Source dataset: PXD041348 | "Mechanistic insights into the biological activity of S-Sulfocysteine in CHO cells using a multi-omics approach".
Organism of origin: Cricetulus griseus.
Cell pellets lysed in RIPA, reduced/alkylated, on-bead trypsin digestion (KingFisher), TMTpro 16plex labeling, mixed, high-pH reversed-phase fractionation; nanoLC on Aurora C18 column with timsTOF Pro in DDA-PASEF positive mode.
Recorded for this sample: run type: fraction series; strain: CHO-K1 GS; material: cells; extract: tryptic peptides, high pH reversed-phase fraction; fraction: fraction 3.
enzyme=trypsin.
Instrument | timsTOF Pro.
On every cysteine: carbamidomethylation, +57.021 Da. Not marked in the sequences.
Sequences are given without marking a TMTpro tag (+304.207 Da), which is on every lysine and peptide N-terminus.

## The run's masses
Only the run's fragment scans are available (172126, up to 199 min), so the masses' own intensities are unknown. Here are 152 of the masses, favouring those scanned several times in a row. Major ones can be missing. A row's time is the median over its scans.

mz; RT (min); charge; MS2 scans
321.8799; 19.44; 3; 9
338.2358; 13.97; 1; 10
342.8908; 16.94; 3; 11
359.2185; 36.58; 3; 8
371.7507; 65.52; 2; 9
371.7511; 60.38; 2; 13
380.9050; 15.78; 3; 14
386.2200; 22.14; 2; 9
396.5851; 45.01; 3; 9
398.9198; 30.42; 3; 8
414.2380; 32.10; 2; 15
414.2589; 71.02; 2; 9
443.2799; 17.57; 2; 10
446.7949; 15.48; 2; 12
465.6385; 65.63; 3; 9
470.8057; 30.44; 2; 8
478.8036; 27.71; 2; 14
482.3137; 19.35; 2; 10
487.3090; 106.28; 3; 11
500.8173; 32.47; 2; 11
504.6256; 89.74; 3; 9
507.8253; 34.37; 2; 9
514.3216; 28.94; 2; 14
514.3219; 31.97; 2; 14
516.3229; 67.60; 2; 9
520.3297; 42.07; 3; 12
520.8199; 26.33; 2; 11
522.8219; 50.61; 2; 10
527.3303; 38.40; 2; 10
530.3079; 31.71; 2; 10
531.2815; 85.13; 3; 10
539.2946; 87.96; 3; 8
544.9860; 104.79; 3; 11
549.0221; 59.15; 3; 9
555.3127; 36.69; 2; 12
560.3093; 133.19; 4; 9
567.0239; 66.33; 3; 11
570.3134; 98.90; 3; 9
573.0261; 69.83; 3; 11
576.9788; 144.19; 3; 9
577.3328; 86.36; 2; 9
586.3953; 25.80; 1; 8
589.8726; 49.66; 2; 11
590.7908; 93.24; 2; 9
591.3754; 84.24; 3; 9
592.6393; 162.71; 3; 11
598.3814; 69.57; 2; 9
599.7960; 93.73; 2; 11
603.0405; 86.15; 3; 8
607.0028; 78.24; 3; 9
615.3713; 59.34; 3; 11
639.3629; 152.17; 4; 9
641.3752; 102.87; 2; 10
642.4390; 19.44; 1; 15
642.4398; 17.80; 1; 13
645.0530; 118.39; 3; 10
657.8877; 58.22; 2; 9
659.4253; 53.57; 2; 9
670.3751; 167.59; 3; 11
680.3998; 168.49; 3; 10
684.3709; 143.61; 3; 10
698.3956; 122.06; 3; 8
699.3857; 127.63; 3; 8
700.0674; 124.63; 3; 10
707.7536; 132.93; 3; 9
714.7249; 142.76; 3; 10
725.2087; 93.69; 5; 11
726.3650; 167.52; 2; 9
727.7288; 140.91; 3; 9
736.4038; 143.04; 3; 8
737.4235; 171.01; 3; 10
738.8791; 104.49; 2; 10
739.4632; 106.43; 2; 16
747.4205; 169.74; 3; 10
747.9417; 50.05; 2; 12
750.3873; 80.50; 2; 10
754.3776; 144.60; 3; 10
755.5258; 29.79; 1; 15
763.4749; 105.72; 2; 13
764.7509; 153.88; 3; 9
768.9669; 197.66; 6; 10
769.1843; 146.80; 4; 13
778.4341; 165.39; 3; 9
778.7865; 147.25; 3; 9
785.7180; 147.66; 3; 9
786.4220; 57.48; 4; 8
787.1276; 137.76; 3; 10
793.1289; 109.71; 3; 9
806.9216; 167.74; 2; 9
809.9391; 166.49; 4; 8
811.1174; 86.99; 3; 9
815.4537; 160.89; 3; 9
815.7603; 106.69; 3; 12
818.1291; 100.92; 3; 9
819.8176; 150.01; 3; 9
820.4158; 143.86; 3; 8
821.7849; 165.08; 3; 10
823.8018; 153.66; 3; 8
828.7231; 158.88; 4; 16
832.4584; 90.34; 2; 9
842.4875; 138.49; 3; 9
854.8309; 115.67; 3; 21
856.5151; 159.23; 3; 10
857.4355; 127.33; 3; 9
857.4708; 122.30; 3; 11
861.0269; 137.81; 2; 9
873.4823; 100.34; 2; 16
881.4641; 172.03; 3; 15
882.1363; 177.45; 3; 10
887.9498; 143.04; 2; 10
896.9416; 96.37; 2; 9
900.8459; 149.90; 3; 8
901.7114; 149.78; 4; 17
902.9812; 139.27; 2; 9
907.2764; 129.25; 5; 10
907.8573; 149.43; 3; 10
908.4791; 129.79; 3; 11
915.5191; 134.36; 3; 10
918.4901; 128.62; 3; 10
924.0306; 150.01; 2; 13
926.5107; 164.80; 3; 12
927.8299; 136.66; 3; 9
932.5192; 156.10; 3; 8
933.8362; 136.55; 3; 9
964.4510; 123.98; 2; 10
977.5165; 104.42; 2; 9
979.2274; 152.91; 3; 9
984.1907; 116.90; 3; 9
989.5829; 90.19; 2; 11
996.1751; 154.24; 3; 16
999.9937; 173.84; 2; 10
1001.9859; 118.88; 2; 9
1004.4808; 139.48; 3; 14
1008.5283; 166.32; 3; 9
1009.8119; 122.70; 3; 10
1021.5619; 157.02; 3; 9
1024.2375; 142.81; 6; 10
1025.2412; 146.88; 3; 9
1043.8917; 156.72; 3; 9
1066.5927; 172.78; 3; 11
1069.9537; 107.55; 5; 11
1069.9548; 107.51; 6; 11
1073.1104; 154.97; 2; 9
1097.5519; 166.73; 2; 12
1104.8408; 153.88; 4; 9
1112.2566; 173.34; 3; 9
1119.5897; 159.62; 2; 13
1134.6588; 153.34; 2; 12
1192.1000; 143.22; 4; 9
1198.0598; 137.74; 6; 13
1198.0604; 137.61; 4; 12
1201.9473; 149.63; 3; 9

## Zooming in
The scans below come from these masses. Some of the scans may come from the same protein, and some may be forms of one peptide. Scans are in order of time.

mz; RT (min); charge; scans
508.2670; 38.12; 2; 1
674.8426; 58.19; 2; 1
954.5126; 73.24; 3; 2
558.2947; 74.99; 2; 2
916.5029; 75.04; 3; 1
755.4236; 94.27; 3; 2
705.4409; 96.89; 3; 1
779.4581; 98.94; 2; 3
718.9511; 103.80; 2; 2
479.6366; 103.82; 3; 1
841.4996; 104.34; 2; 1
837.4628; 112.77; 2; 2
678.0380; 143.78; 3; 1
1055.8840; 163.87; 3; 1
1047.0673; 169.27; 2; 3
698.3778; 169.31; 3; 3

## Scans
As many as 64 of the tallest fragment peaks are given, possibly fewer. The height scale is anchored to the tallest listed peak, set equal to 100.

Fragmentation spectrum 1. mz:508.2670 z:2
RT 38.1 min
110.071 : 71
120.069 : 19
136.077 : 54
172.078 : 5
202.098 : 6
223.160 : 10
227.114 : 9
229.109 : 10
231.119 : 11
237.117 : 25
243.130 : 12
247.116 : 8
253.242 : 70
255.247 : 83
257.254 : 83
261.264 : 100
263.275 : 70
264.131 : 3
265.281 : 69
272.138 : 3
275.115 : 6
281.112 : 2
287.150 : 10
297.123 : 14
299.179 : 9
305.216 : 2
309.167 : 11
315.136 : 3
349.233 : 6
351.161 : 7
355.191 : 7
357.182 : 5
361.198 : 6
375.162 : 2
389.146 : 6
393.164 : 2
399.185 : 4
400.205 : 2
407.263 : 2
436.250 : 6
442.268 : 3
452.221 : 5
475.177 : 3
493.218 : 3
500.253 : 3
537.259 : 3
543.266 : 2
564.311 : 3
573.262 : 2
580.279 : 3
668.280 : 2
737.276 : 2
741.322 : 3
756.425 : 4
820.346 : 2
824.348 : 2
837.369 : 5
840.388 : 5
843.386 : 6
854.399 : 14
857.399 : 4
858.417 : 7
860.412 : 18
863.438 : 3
Labelled peaks: none made
Peptide candidates: no peptide assigned

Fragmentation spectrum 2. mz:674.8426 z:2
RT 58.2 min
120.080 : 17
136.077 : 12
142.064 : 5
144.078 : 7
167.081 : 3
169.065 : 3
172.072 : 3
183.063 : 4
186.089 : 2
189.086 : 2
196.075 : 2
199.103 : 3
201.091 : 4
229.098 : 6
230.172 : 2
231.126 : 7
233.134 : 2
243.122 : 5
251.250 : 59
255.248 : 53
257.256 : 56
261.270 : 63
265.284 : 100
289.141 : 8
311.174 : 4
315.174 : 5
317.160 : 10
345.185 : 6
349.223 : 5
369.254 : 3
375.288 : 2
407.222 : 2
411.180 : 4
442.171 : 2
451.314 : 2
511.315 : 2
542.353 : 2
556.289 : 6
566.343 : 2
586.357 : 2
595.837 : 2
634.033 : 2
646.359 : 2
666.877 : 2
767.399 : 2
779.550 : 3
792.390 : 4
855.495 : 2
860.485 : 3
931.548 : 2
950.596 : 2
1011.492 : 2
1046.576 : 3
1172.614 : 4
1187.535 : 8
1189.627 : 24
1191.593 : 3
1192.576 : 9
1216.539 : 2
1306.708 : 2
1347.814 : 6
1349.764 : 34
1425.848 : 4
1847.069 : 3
Labelled peaks: 120.080 [F immonium], 136.077 [Y immonium], 556.289 [y4], 646.359 [b4-H2O], 1011.492 [b7]
Peptide candidates:
#1 SGNTEAFYR - 0.90
From: DnaJ homolog subfamily C member 3 (Dnajc3, A0A8C2MIN1)

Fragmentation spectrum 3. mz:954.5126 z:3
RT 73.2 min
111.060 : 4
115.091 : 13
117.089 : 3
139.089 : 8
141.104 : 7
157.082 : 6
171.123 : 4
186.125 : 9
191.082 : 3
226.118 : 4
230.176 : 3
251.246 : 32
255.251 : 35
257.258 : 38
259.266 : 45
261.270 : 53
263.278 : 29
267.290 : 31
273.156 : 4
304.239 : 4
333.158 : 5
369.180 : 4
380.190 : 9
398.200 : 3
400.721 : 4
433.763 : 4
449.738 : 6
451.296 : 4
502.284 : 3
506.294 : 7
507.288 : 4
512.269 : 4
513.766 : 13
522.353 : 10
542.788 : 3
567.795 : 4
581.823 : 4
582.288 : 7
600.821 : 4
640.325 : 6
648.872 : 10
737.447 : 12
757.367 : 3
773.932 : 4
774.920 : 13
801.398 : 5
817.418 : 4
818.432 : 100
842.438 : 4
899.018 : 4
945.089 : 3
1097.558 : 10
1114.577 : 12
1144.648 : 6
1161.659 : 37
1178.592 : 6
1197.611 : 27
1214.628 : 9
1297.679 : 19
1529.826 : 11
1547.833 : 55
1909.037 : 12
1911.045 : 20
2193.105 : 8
Labelled peaks: 398.200 [int PQAT], 506.294 [b2], 522.353 [y2], 737.447 [y4], 801.398 [b5-NH3], 818.432 [b5], 1097.558 [b8-NH3], 1114.577 [b8], 1144.648 [y8-NH3], 1161.659 [y8], 1197.611 [b9-H2O], 1297.679 [b10-NH3], 1529.826 [y12-H2O], 1547.833 [y12]
Peptide candidates:
#1 NSPTNPQATVPSTTPAQQSQAK - 0.90
From: Rho guanine nucleotide exchange factor 6-like protein (H671_xg19914, A0A061HYN6)

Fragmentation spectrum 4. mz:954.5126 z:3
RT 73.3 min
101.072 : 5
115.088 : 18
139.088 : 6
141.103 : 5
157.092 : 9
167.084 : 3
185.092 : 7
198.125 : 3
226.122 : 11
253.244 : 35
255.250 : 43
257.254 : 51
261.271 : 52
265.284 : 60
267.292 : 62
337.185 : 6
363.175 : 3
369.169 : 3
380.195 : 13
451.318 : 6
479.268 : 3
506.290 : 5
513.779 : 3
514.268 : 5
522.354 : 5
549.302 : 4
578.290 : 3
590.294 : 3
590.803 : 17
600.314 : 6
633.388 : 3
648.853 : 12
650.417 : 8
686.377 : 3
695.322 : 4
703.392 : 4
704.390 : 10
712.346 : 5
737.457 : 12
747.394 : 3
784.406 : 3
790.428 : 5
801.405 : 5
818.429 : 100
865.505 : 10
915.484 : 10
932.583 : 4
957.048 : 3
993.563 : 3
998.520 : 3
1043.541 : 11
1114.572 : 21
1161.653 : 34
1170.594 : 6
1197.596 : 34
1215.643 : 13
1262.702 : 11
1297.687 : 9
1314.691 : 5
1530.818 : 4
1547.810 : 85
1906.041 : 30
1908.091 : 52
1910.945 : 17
Same precursor as scan 3 and at about the same time. Recurring here: that scan's b2, b5, b8, y2, y4, y8 and y12.
Labelled peaks: 101.072 [Q immonium], 185.092 [int SP], 451.318 [y1], 506.290 [b2], 522.354 [y2], 633.388 [y3-NH3], 650.417 [y3], 686.377 [b4-H2O], 704.390 [b4], 737.457 [y4], 801.405 [b5-NH3], 818.429 [b5], 865.505 [y5], 915.484 [b6], 993.563 [y6], 1043.541 [b7], 1114.572 [b8], 1161.653 [y8], 1197.596 [b9-H2O], 1215.643 [b9], 1262.702 [y9], 1297.687 [b10-NH3], 1314.691 [b10], 1530.818 [y12-NH3], 1547.810 [y12]
Peptide candidates:
#1 NSPTNPQATVPSTTPAQQSQAK - 0.99
From: Rho guanine nucleotide exchange factor 6-like protein (H671_xg19914, A0A061HYN6)

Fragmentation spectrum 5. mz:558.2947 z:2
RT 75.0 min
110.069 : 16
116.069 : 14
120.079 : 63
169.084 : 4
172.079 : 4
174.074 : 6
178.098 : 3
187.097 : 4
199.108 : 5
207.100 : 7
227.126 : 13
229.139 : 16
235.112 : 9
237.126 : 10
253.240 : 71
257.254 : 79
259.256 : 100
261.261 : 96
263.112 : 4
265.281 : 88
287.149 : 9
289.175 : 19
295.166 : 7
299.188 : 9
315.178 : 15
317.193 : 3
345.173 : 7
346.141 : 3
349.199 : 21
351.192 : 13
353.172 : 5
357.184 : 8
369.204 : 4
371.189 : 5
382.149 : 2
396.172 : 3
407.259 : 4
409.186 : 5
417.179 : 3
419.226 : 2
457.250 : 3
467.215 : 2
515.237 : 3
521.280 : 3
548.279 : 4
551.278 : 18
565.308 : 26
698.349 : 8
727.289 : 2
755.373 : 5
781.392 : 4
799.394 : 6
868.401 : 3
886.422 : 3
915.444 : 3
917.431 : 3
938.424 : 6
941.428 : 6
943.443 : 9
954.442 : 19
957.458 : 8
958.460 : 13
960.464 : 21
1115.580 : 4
Labelled peaks: 120.079 [F immonium], 317.193 [y3], 548.279 [y5-NH3], 551.278 [b2], 565.308 [y5], 698.349 [b3], 781.392 [b4-H2O], 799.394 [b4], 1115.580 [prec]
Peptide candidates:
#1 MDFTAAR - 0.80
From: DnaJ homolog subfamily C member 3 (Dnajc3, A0A8C2MIN1), if the peptide is right

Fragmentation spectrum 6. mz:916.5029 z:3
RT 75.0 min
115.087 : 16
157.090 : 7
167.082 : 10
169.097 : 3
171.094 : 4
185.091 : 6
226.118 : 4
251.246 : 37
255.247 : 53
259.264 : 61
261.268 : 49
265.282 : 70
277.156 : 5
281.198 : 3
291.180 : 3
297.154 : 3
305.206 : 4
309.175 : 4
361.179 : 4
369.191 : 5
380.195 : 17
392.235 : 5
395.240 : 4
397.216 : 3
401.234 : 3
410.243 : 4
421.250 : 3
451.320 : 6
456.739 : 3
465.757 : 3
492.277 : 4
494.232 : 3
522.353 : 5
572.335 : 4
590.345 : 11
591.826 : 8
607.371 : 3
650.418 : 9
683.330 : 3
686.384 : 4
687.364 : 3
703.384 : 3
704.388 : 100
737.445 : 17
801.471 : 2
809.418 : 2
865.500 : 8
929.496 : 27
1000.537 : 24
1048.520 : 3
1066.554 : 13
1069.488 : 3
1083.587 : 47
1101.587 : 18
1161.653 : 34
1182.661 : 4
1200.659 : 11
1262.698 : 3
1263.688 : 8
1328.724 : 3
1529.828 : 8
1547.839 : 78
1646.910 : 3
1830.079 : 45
Compared with scan 3, the neutral mass is about 114.03 Da lighter. Recurring here: that scan's y2, y4, y8 and y12. Moved by the same mass: scan 3's b5 to 704.388 (b4 here), b8 to 1000.537 (b7 here).
Labelled peaks: 167.082 [int PS-H2O], 169.097 [int PA], 185.091 [int PS], 226.118 [int PQ], 297.154 [int PQA], 451.320 [y1], 522.353 [y2], 572.335 [b3-H2O], 590.345 [b3], 650.418 [y3], 686.384 [b4-H2O], 687.364 [b4-NH3], 704.388 [b4], 737.445 [y4], 865.500 [y5], 929.496 [b6], 1000.537 [b7], 1083.587 [b8-H2O], 1101.587 [b8], 1161.653 [y8], 1182.661 [b9-H2O], 1200.659 [b9], 1262.698 [y9], 1529.828 [y12-H2O], 1547.839 [y12], 1646.910 [y13]
Peptide candidates:
#1 SPTNPQATVPSTTPAQQSQAK - 0.99
From: Rho guanine nucleotide exchange factor 6-like protein (H671_xg19914, A0A061HYN6)

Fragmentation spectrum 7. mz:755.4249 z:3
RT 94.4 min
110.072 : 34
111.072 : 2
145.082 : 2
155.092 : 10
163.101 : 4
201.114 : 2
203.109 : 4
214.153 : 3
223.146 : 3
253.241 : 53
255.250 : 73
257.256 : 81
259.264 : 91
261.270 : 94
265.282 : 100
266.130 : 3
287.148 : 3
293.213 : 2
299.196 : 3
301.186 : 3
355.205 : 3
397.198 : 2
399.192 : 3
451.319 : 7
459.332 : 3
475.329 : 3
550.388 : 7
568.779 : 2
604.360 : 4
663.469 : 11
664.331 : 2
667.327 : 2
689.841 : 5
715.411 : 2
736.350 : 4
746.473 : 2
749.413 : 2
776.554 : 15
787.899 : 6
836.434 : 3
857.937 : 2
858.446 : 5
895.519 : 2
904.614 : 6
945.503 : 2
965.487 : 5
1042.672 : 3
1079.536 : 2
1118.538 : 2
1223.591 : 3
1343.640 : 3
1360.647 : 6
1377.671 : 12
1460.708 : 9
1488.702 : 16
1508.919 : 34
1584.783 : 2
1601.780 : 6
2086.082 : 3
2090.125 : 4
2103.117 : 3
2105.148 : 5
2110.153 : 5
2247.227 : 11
Labelled peaks: 110.072 [H immonium], 451.319 [y1], 550.388 [y2], 604.360 [b3], 663.469 [y3], 736.350 [b11-NH3^2+], 749.413 [prec-H2O^3+], 776.554 [y4], 857.937 [b13^2+], 904.614 [y5], 965.487 [b6], 1079.536 [b7], 1118.538 [b8-H2O], 1223.591 [b9], 1360.647 [b10], 1460.708 [a11], 1488.702 [b11], 1601.780 [b12]
Peptide candidates:
#1 AVEMTENGSHQLIVK - 0.99
From: Rho guanine nucleotide exchange factor 6-like protein (H671_xg19914, A0A061HYN6)

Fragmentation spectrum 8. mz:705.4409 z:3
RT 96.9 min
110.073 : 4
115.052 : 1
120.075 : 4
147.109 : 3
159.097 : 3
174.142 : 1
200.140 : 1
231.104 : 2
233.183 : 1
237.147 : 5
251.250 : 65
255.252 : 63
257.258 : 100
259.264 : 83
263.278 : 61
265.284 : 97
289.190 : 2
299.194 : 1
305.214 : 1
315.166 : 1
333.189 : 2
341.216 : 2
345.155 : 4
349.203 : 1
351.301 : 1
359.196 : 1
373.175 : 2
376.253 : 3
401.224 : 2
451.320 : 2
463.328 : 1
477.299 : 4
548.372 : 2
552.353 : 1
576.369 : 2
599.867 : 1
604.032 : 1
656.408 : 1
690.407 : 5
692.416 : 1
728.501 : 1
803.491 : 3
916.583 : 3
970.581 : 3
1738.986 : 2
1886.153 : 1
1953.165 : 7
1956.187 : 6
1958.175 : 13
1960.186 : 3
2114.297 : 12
Labelled peaks: 305.214 [whole tag], 376.253 [b1], 451.320 [y1], 477.299 [b2], 548.372 [a3], 576.369 [b3], 599.867 [y5^2+], 656.408 [y6^2+], 690.407 [b4], 803.491 [b5], 916.583 [b6], 2114.297 [prec]
Peptide candidates:
#1 ATVNLLGEEKK - 0.90
From: Receptor expression-enhancing protein (Reep5, A0A8C2QFU2)

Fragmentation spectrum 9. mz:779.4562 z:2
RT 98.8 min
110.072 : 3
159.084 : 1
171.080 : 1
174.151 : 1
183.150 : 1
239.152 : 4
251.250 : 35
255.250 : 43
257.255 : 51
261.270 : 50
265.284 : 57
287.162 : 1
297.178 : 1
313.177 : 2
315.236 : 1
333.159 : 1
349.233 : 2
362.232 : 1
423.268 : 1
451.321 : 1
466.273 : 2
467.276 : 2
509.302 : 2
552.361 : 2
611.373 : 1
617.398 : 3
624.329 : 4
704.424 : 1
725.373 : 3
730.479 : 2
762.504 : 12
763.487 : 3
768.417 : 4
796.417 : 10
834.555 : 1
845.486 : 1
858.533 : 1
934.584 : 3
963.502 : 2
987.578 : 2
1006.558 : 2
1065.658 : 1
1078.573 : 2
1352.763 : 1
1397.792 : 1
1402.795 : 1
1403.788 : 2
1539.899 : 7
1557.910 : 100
Labelled peaks: 362.232 [b1], 451.321 [y1], 509.302 [b2], 552.361 [y2], 624.329 [b3], 725.373 [b4], 762.504 [y4], 768.417 [a5], 796.417 [b5], 934.584 [y6], 1006.558 [b7], 1557.910 [prec]
Peptide candidates:
#1 GFDTAPLTK - 0.90
From: Rho guanine nucleotide exchange factor 6-like protein (H671_xg19914, A0A061HYN6)

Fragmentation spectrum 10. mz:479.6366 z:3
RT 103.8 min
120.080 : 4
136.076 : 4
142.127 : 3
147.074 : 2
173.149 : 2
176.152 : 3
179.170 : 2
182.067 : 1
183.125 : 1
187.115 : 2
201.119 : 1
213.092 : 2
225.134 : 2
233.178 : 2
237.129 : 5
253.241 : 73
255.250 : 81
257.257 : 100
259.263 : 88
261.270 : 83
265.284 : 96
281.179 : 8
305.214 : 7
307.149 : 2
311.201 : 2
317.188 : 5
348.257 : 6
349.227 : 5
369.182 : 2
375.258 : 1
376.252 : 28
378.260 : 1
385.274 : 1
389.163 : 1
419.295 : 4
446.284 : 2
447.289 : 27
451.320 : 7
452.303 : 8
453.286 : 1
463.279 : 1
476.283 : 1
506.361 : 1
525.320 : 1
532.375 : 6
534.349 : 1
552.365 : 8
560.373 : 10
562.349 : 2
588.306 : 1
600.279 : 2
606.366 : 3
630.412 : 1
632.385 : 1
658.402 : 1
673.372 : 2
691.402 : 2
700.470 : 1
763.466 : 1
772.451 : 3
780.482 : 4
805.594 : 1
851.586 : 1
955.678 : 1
Labelled peaks: 305.214 [whole tag], 348.257 [a1], 376.252 [b1], 419.295 [a2], 447.289 [b2], 451.320 [y1], 532.375 [a3], 552.365 [y2], 560.373 [b3], 772.451 [b5], 780.482 [y4]
Peptide candidates:
#1 AALPDLTK - 0.90
From: DnaJ homolog subfamily C member 3 (Dnajc3, A0A8C2MIN1)

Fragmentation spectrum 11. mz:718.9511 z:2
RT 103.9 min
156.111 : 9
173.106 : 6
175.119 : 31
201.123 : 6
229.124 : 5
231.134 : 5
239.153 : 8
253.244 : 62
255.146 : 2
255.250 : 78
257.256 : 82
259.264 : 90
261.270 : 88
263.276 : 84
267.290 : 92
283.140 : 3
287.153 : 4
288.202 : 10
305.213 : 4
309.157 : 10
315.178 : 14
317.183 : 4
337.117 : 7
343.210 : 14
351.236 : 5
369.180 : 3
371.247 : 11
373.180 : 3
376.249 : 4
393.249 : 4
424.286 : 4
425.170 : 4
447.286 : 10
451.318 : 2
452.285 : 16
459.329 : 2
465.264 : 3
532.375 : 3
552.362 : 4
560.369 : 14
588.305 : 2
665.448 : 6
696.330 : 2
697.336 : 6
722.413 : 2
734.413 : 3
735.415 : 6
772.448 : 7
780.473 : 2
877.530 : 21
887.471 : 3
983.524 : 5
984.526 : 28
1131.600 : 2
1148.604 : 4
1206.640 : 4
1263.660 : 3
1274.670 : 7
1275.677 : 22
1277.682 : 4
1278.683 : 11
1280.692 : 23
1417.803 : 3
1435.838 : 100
The same neutral mass as scan 10, in a different charge state and at about the same time. Recurring here: that scan's b1, b2, b3, b5, y1, y2 and y4.
Labelled peaks: 305.213 [whole tag], 376.249 [b1], 447.286 [b2], 451.318 [y1], 532.375 [a3], 552.362 [y2], 560.369 [b3], 665.448 [y3], 772.448 [b5], 780.473 [y4], 877.530 [y5]
Peptide candidates:
#1 AALPDLTK - 0.90
From: DnaJ homolog subfamily C member 3 (Dnajc3, A0A8C2MIN1)

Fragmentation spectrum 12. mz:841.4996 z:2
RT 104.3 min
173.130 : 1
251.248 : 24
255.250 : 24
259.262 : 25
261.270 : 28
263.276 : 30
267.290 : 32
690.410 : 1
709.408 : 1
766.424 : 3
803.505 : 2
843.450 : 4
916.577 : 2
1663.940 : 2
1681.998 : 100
Relative to scan 8, this peptide measures about 432.32 Da lighter. The peaks in common include scan 8's b4, b5 and b6.
Labelled peaks: 690.410 [b4], 709.408 [y3], 766.424 [y4], 803.505 [b5], 916.577 [b6], 1681.998 [prec]
Peptide candidates:
#1 ATVNLLGEEK - 0.90
From: Receptor expression-enhancing protein (Reep5, A0A8C2QFU2)

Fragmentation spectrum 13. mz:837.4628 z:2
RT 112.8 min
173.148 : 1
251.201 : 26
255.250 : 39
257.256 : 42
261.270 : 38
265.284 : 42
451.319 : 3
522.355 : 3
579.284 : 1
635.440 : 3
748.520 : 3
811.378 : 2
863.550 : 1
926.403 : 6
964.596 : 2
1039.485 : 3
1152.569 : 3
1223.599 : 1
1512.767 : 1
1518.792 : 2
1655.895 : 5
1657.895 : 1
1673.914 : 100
Labelled peaks: 451.319 [y1], 522.355 [y2], 579.284 [b2], 635.440 [y3], 748.520 [y4], 811.378 [b4], 863.550 [y5], 926.403 [b5], 964.596 [y6], 1039.485 [b6], 1152.569 [b7], 1223.599 [b8], 1673.914 [prec]
Peptide candidates:
#1 NCMTDLLAK - 0.90
From: Receptor expression-enhancing protein (Reep5, A0A8C2QFU2)

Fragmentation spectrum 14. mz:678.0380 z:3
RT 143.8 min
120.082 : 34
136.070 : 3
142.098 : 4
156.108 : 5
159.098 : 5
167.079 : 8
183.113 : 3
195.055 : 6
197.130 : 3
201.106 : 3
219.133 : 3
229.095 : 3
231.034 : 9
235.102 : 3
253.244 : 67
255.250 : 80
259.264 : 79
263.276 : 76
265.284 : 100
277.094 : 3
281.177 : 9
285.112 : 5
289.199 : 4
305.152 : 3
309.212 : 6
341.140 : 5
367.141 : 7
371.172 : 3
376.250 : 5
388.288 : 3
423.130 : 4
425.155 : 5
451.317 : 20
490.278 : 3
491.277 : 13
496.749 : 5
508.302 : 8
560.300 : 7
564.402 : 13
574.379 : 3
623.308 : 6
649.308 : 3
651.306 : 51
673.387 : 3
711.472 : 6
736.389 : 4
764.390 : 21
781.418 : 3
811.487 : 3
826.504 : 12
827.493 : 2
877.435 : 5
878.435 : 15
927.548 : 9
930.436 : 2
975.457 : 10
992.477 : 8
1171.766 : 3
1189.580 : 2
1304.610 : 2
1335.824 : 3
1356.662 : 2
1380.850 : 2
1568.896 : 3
Labelled peaks: 120.082 [F immonium], 376.250 [b1], 451.317 [y1], 491.277 [b2], 564.402 [y2], 623.308 [a3], 651.306 [b3], 711.472 [y3], 764.390 [b4], 826.504 [y4], 878.435 [b5], 927.548 [y5], 975.457 [b6-NH3], 992.477 [b6], 1189.580 [b8-NH3], 1304.610 [b9-NH3]
Peptide candidates:
#1 ADCINNITDFLK - 0.99
From: Rho guanine nucleotide exchange factor 6-like protein (H671_xg19914, A0A061HYN6)

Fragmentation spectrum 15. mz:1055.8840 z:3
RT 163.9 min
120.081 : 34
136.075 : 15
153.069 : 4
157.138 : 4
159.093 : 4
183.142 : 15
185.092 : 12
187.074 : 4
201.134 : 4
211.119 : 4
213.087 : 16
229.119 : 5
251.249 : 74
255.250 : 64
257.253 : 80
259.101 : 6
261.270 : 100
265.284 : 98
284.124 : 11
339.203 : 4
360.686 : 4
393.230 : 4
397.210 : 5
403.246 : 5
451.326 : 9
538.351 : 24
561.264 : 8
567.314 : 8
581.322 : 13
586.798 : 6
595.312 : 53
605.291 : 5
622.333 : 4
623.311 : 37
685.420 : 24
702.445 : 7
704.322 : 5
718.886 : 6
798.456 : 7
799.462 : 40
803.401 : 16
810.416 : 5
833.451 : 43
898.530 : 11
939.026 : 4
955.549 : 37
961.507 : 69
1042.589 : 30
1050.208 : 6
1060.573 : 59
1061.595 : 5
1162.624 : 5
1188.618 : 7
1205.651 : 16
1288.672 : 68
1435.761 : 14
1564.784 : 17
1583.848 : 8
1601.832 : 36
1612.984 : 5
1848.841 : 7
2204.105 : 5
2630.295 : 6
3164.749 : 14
Labelled peaks: 120.081 [F immonium], 136.075 [Y immonium], 185.092 [int PD-CO], 213.087 [int PD], 229.119 [int VE], 284.124 [int PDA], 339.203 [int PLQ], 397.210 [int PDAL], 451.326 [y1], 538.351 [y2], 567.314 [int PLQVE], 595.312 [a3], 623.311 [b3], 685.420 [y3], 799.462 [y4], 833.451 [b5], 898.530 [y5], 955.549 [y6], 961.507 [b6], 1042.589 [y7], 1050.208 [prec-NH3^3+], 1060.573 [b7], 1188.618 [y8-NH3], 1205.651 [y8], 1288.672 [b9], 1435.761 [b10], 1564.784 [b11], 1583.848 [y12-H2O], 1601.832 [y12]
Peptide candidates:
#1 GCTPLQVEVFEPDALYSGVNFSK - 0.99
From: Rho guanine nucleotide exchange factor 6-like protein (H671_xg19914, A0A061HYN6)

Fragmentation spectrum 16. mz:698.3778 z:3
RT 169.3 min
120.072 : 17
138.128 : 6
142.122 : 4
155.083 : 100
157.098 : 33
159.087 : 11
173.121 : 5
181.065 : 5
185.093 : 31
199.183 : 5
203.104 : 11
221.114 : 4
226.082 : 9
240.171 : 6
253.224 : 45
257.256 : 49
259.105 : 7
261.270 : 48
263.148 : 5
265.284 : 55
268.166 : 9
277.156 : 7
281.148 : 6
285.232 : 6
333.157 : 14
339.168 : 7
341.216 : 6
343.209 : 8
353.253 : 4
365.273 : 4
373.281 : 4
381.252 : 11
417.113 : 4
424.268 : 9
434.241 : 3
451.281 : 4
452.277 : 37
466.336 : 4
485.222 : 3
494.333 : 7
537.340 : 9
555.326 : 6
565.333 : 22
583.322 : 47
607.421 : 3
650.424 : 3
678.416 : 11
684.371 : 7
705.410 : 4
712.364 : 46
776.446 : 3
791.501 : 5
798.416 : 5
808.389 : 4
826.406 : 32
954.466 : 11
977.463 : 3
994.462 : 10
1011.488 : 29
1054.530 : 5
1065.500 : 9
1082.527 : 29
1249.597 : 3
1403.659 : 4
Labelled peaks: 203.104 [y2-H2O], 221.114 [y2], 268.166 [int PGL], 339.168 [int PSPG], 381.252 [int PGLL], 452.277 [b1], 494.333 [int PGLLI], 555.326 [a2], 565.333 [int PSPGLL], 583.322 [b2], 607.421 [int PGLLIL], 684.371 [a3], 712.364 [b3], 798.416 [a4], 808.389 [b4-H2O], 826.406 [b4], 954.466 [b5], 994.462 [b6-NH3], 1011.488 [b6], 1054.530 [a7], 1065.500 [b7-NH3], 1082.527 [b7], 1403.659 [b11-NH3]
Peptide candidates:
#1 FMENQGAPSPGLLILTT - 0.99
From: Rho guanine nucleotide exchange factor 6-like protein (H671_xg19914, A0A061HYN6)

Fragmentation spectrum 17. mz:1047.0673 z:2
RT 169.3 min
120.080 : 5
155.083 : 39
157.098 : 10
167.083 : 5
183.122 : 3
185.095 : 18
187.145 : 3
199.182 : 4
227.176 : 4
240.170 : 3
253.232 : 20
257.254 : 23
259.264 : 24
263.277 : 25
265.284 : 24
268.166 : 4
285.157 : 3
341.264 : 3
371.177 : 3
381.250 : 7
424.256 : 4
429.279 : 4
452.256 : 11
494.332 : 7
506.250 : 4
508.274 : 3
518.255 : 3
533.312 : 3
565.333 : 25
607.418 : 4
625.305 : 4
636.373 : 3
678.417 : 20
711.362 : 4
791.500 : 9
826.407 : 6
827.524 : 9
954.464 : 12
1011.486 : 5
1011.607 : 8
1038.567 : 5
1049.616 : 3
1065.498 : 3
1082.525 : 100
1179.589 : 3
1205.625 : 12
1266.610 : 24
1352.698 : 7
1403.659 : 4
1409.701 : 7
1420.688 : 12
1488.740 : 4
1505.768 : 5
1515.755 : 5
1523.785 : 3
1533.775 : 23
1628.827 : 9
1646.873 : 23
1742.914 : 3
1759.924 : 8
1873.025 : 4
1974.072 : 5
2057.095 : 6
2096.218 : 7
Same neutral mass as scan 16, in a different charge state and at about the same time. Shared peaks include that scan's b4, b5, b6 and b7.
Labelled peaks: 120.080 [F immonium], 155.083 [int PG], 199.182 [int LL-CO], 227.176 [int LL], 268.166 [int PGL], 381.250 [int PGLL], 494.332 [int PGLLI], 565.333 [int PSPGLL], 607.418 [int PGLLIL], 826.407 [b4], 827.524 [y8], 954.464 [b5], 1011.486 [b6], 1011.607 [y10], 1038.567 [prec-NH3^2+], 1065.498 [b7-NH3], 1082.525 [b7], 1179.589 [b8], 1266.610 [b9], 1403.659 [b11-NH3], 1420.688 [b11], 1505.768 [a12], 1515.755 [b12-H2O], 1533.775 [b12], 1628.827 [b13-H2O], 1646.873 [b13], 1742.914 [b14-NH3], 1759.924 [b14], 1873.025 [b15], 1974.072 [b16]
Peptide candidates:
#1 FMENQGAPSPGLLILTT - 0.99
From: Rho guanine nucleotide exchange factor 6-like protein (H671_xg19914, A0A061HYN6)

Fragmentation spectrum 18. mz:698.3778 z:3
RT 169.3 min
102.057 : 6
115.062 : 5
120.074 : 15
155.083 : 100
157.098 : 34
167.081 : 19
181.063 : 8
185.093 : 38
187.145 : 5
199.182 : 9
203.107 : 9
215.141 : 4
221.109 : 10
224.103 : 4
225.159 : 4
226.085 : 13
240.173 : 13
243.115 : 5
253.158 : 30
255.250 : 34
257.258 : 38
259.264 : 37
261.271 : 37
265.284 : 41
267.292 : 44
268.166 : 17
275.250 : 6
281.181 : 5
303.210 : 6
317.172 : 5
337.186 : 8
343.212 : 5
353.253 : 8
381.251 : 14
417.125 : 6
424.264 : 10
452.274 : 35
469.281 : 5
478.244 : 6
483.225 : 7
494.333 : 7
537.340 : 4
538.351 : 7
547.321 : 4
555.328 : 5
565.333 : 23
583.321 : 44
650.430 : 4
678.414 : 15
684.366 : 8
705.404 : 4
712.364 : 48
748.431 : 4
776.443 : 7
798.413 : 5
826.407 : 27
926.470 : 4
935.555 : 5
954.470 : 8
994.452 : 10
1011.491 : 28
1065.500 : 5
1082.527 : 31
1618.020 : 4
The same precursor as scan 16 and at about the same time. The peaks in common include that scan's b1, b2, b3, b4, b5, b6, b7 and y2.
Labelled peaks: 221.109 [y2], 268.166 [int PGL], 381.251 [int PGLL], 452.274 [b1], 494.333 [int PGLLI], 555.328 [a2], 565.333 [int PSPGLL], 583.321 [b2], 684.366 [a3], 712.364 [b3], 798.413 [a4], 826.407 [b4], 926.470 [a5], 954.470 [b5], 994.452 [b6-NH3], 1011.491 [b6], 1065.500 [b7-NH3], 1082.527 [b7]
Peptide candidates:
#1 FMENQGAPSPGLLILTT - 0.99
From: Rho guanine nucleotide exchange factor 6-like protein (H671_xg19914, A0A061HYN6)

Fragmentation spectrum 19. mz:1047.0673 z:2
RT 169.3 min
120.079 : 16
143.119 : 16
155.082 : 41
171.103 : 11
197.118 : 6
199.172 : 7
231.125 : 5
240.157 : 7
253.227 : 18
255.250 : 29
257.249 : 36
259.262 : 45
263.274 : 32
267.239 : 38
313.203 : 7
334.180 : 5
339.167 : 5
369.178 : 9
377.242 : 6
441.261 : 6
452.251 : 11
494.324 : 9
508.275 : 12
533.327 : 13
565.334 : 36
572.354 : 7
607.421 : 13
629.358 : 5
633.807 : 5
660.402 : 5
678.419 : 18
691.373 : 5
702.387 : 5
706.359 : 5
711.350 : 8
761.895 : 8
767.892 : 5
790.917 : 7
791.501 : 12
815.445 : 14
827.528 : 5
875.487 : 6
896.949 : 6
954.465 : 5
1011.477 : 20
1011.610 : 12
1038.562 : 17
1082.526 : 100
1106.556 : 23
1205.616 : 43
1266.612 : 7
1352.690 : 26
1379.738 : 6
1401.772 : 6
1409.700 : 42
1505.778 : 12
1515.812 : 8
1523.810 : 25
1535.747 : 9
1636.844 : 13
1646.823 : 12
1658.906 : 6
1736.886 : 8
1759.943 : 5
The same precursor as scan 17 and at about the same time. Shared peaks include scan 17's b5, b6, b7, b9, b14, y8 and y10.
Labelled peaks: 120.079 [F immonium], 339.167 [int PSPG], 452.251 [int PSPGL], 565.334 [int PSPGLL], 607.421 [int PGLLIL], 827.528 [y8], 954.465 [b5], 1011.477 [b6], 1011.610 [y10], 1038.562 [prec-NH3^2+], 1082.526 [b7], 1266.612 [b9], 1759.943 [b14]
Peptide candidates:
#1 FMENQGAPSPGLLILTT - 0.55
From: Rho guanine nucleotide exchange factor 6-like protein (H671_xg19914, A0A061HYN6), if the peptide is right

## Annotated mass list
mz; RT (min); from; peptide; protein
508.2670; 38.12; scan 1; not assigned; -
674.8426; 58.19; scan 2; SGNTEAFYR; Dnajc3
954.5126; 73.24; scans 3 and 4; NSPTNPQATVPSTTPAQQSQAK; Rho guanine nucleotide exchange factor 6-like protein (A0A061HYN6)
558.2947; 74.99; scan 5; MDFTAAR (uncertain); Dnajc3, if the peptide is right
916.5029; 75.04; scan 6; SPTNPQATVPSTTPAQQSQAK; Rho guanine nucleotide exchange factor 6-like protein (A0A061HYN6)
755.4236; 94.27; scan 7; AVEMTENGSHQLIVK; Rho guanine nucleotide exchange factor 6-like protein (A0A061HYN6)
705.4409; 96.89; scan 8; ATVNLLGEEKK; Reep5
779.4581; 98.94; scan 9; GFDTAPLTK; Rho guanine nucleotide exchange factor 6-like protein (A0A061HYN6)
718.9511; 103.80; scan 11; AALPDLTK; Dnajc3
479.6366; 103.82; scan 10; AALPDLTK; Dnajc3
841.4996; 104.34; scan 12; ATVNLLGEEK; Reep5
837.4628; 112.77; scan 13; NCMTDLLAK; Reep5
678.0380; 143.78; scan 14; ADCINNITDFLK; Rho guanine nucleotide exchange factor 6-like protein (A0A061HYN6)
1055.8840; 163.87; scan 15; GCTPLQVEVFEPDALYSGVNFSK; Rho guanine nucleotide exchange factor 6-like protein (A0A061HYN6)
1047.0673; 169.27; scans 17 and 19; FMENQGAPSPGLLILTT; Rho guanine nucleotide exchange factor 6-like protein (A0A061HYN6)
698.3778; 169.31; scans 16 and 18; FMENQGAPSPGLLILTT; Rho guanine nucleotide exchange factor 6-like protein (A0A061HYN6)

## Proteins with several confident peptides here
- Scans 2, 10 and 11: 2 peptides of DnaJ homolog subfamily C member 3 (Dnajc3, A0A8C2MIN1). These scans cover residues 89-96 and 219-227 of its 504 residues. Scan 5 may belong here too.
- Scans 3, 4, 6, 7, 9, 14, 15, 16, 17 and 18: 7 peptides of Rho guanine nucleotide exchange factor 6-like protein (H671_xg19914, A0A061HYN6). These scans cover residues 87-121, 153-189, 254-262 and 378-394 of its 795 residues. Scan 19 may belong here too.
- Scans 8, 12 and 13: 3 peptides of Receptor expression-enhancing protein (Reep5, A0A8C2QFU2). These scans cover residues 17-25 and 177-187 of its 189 residues.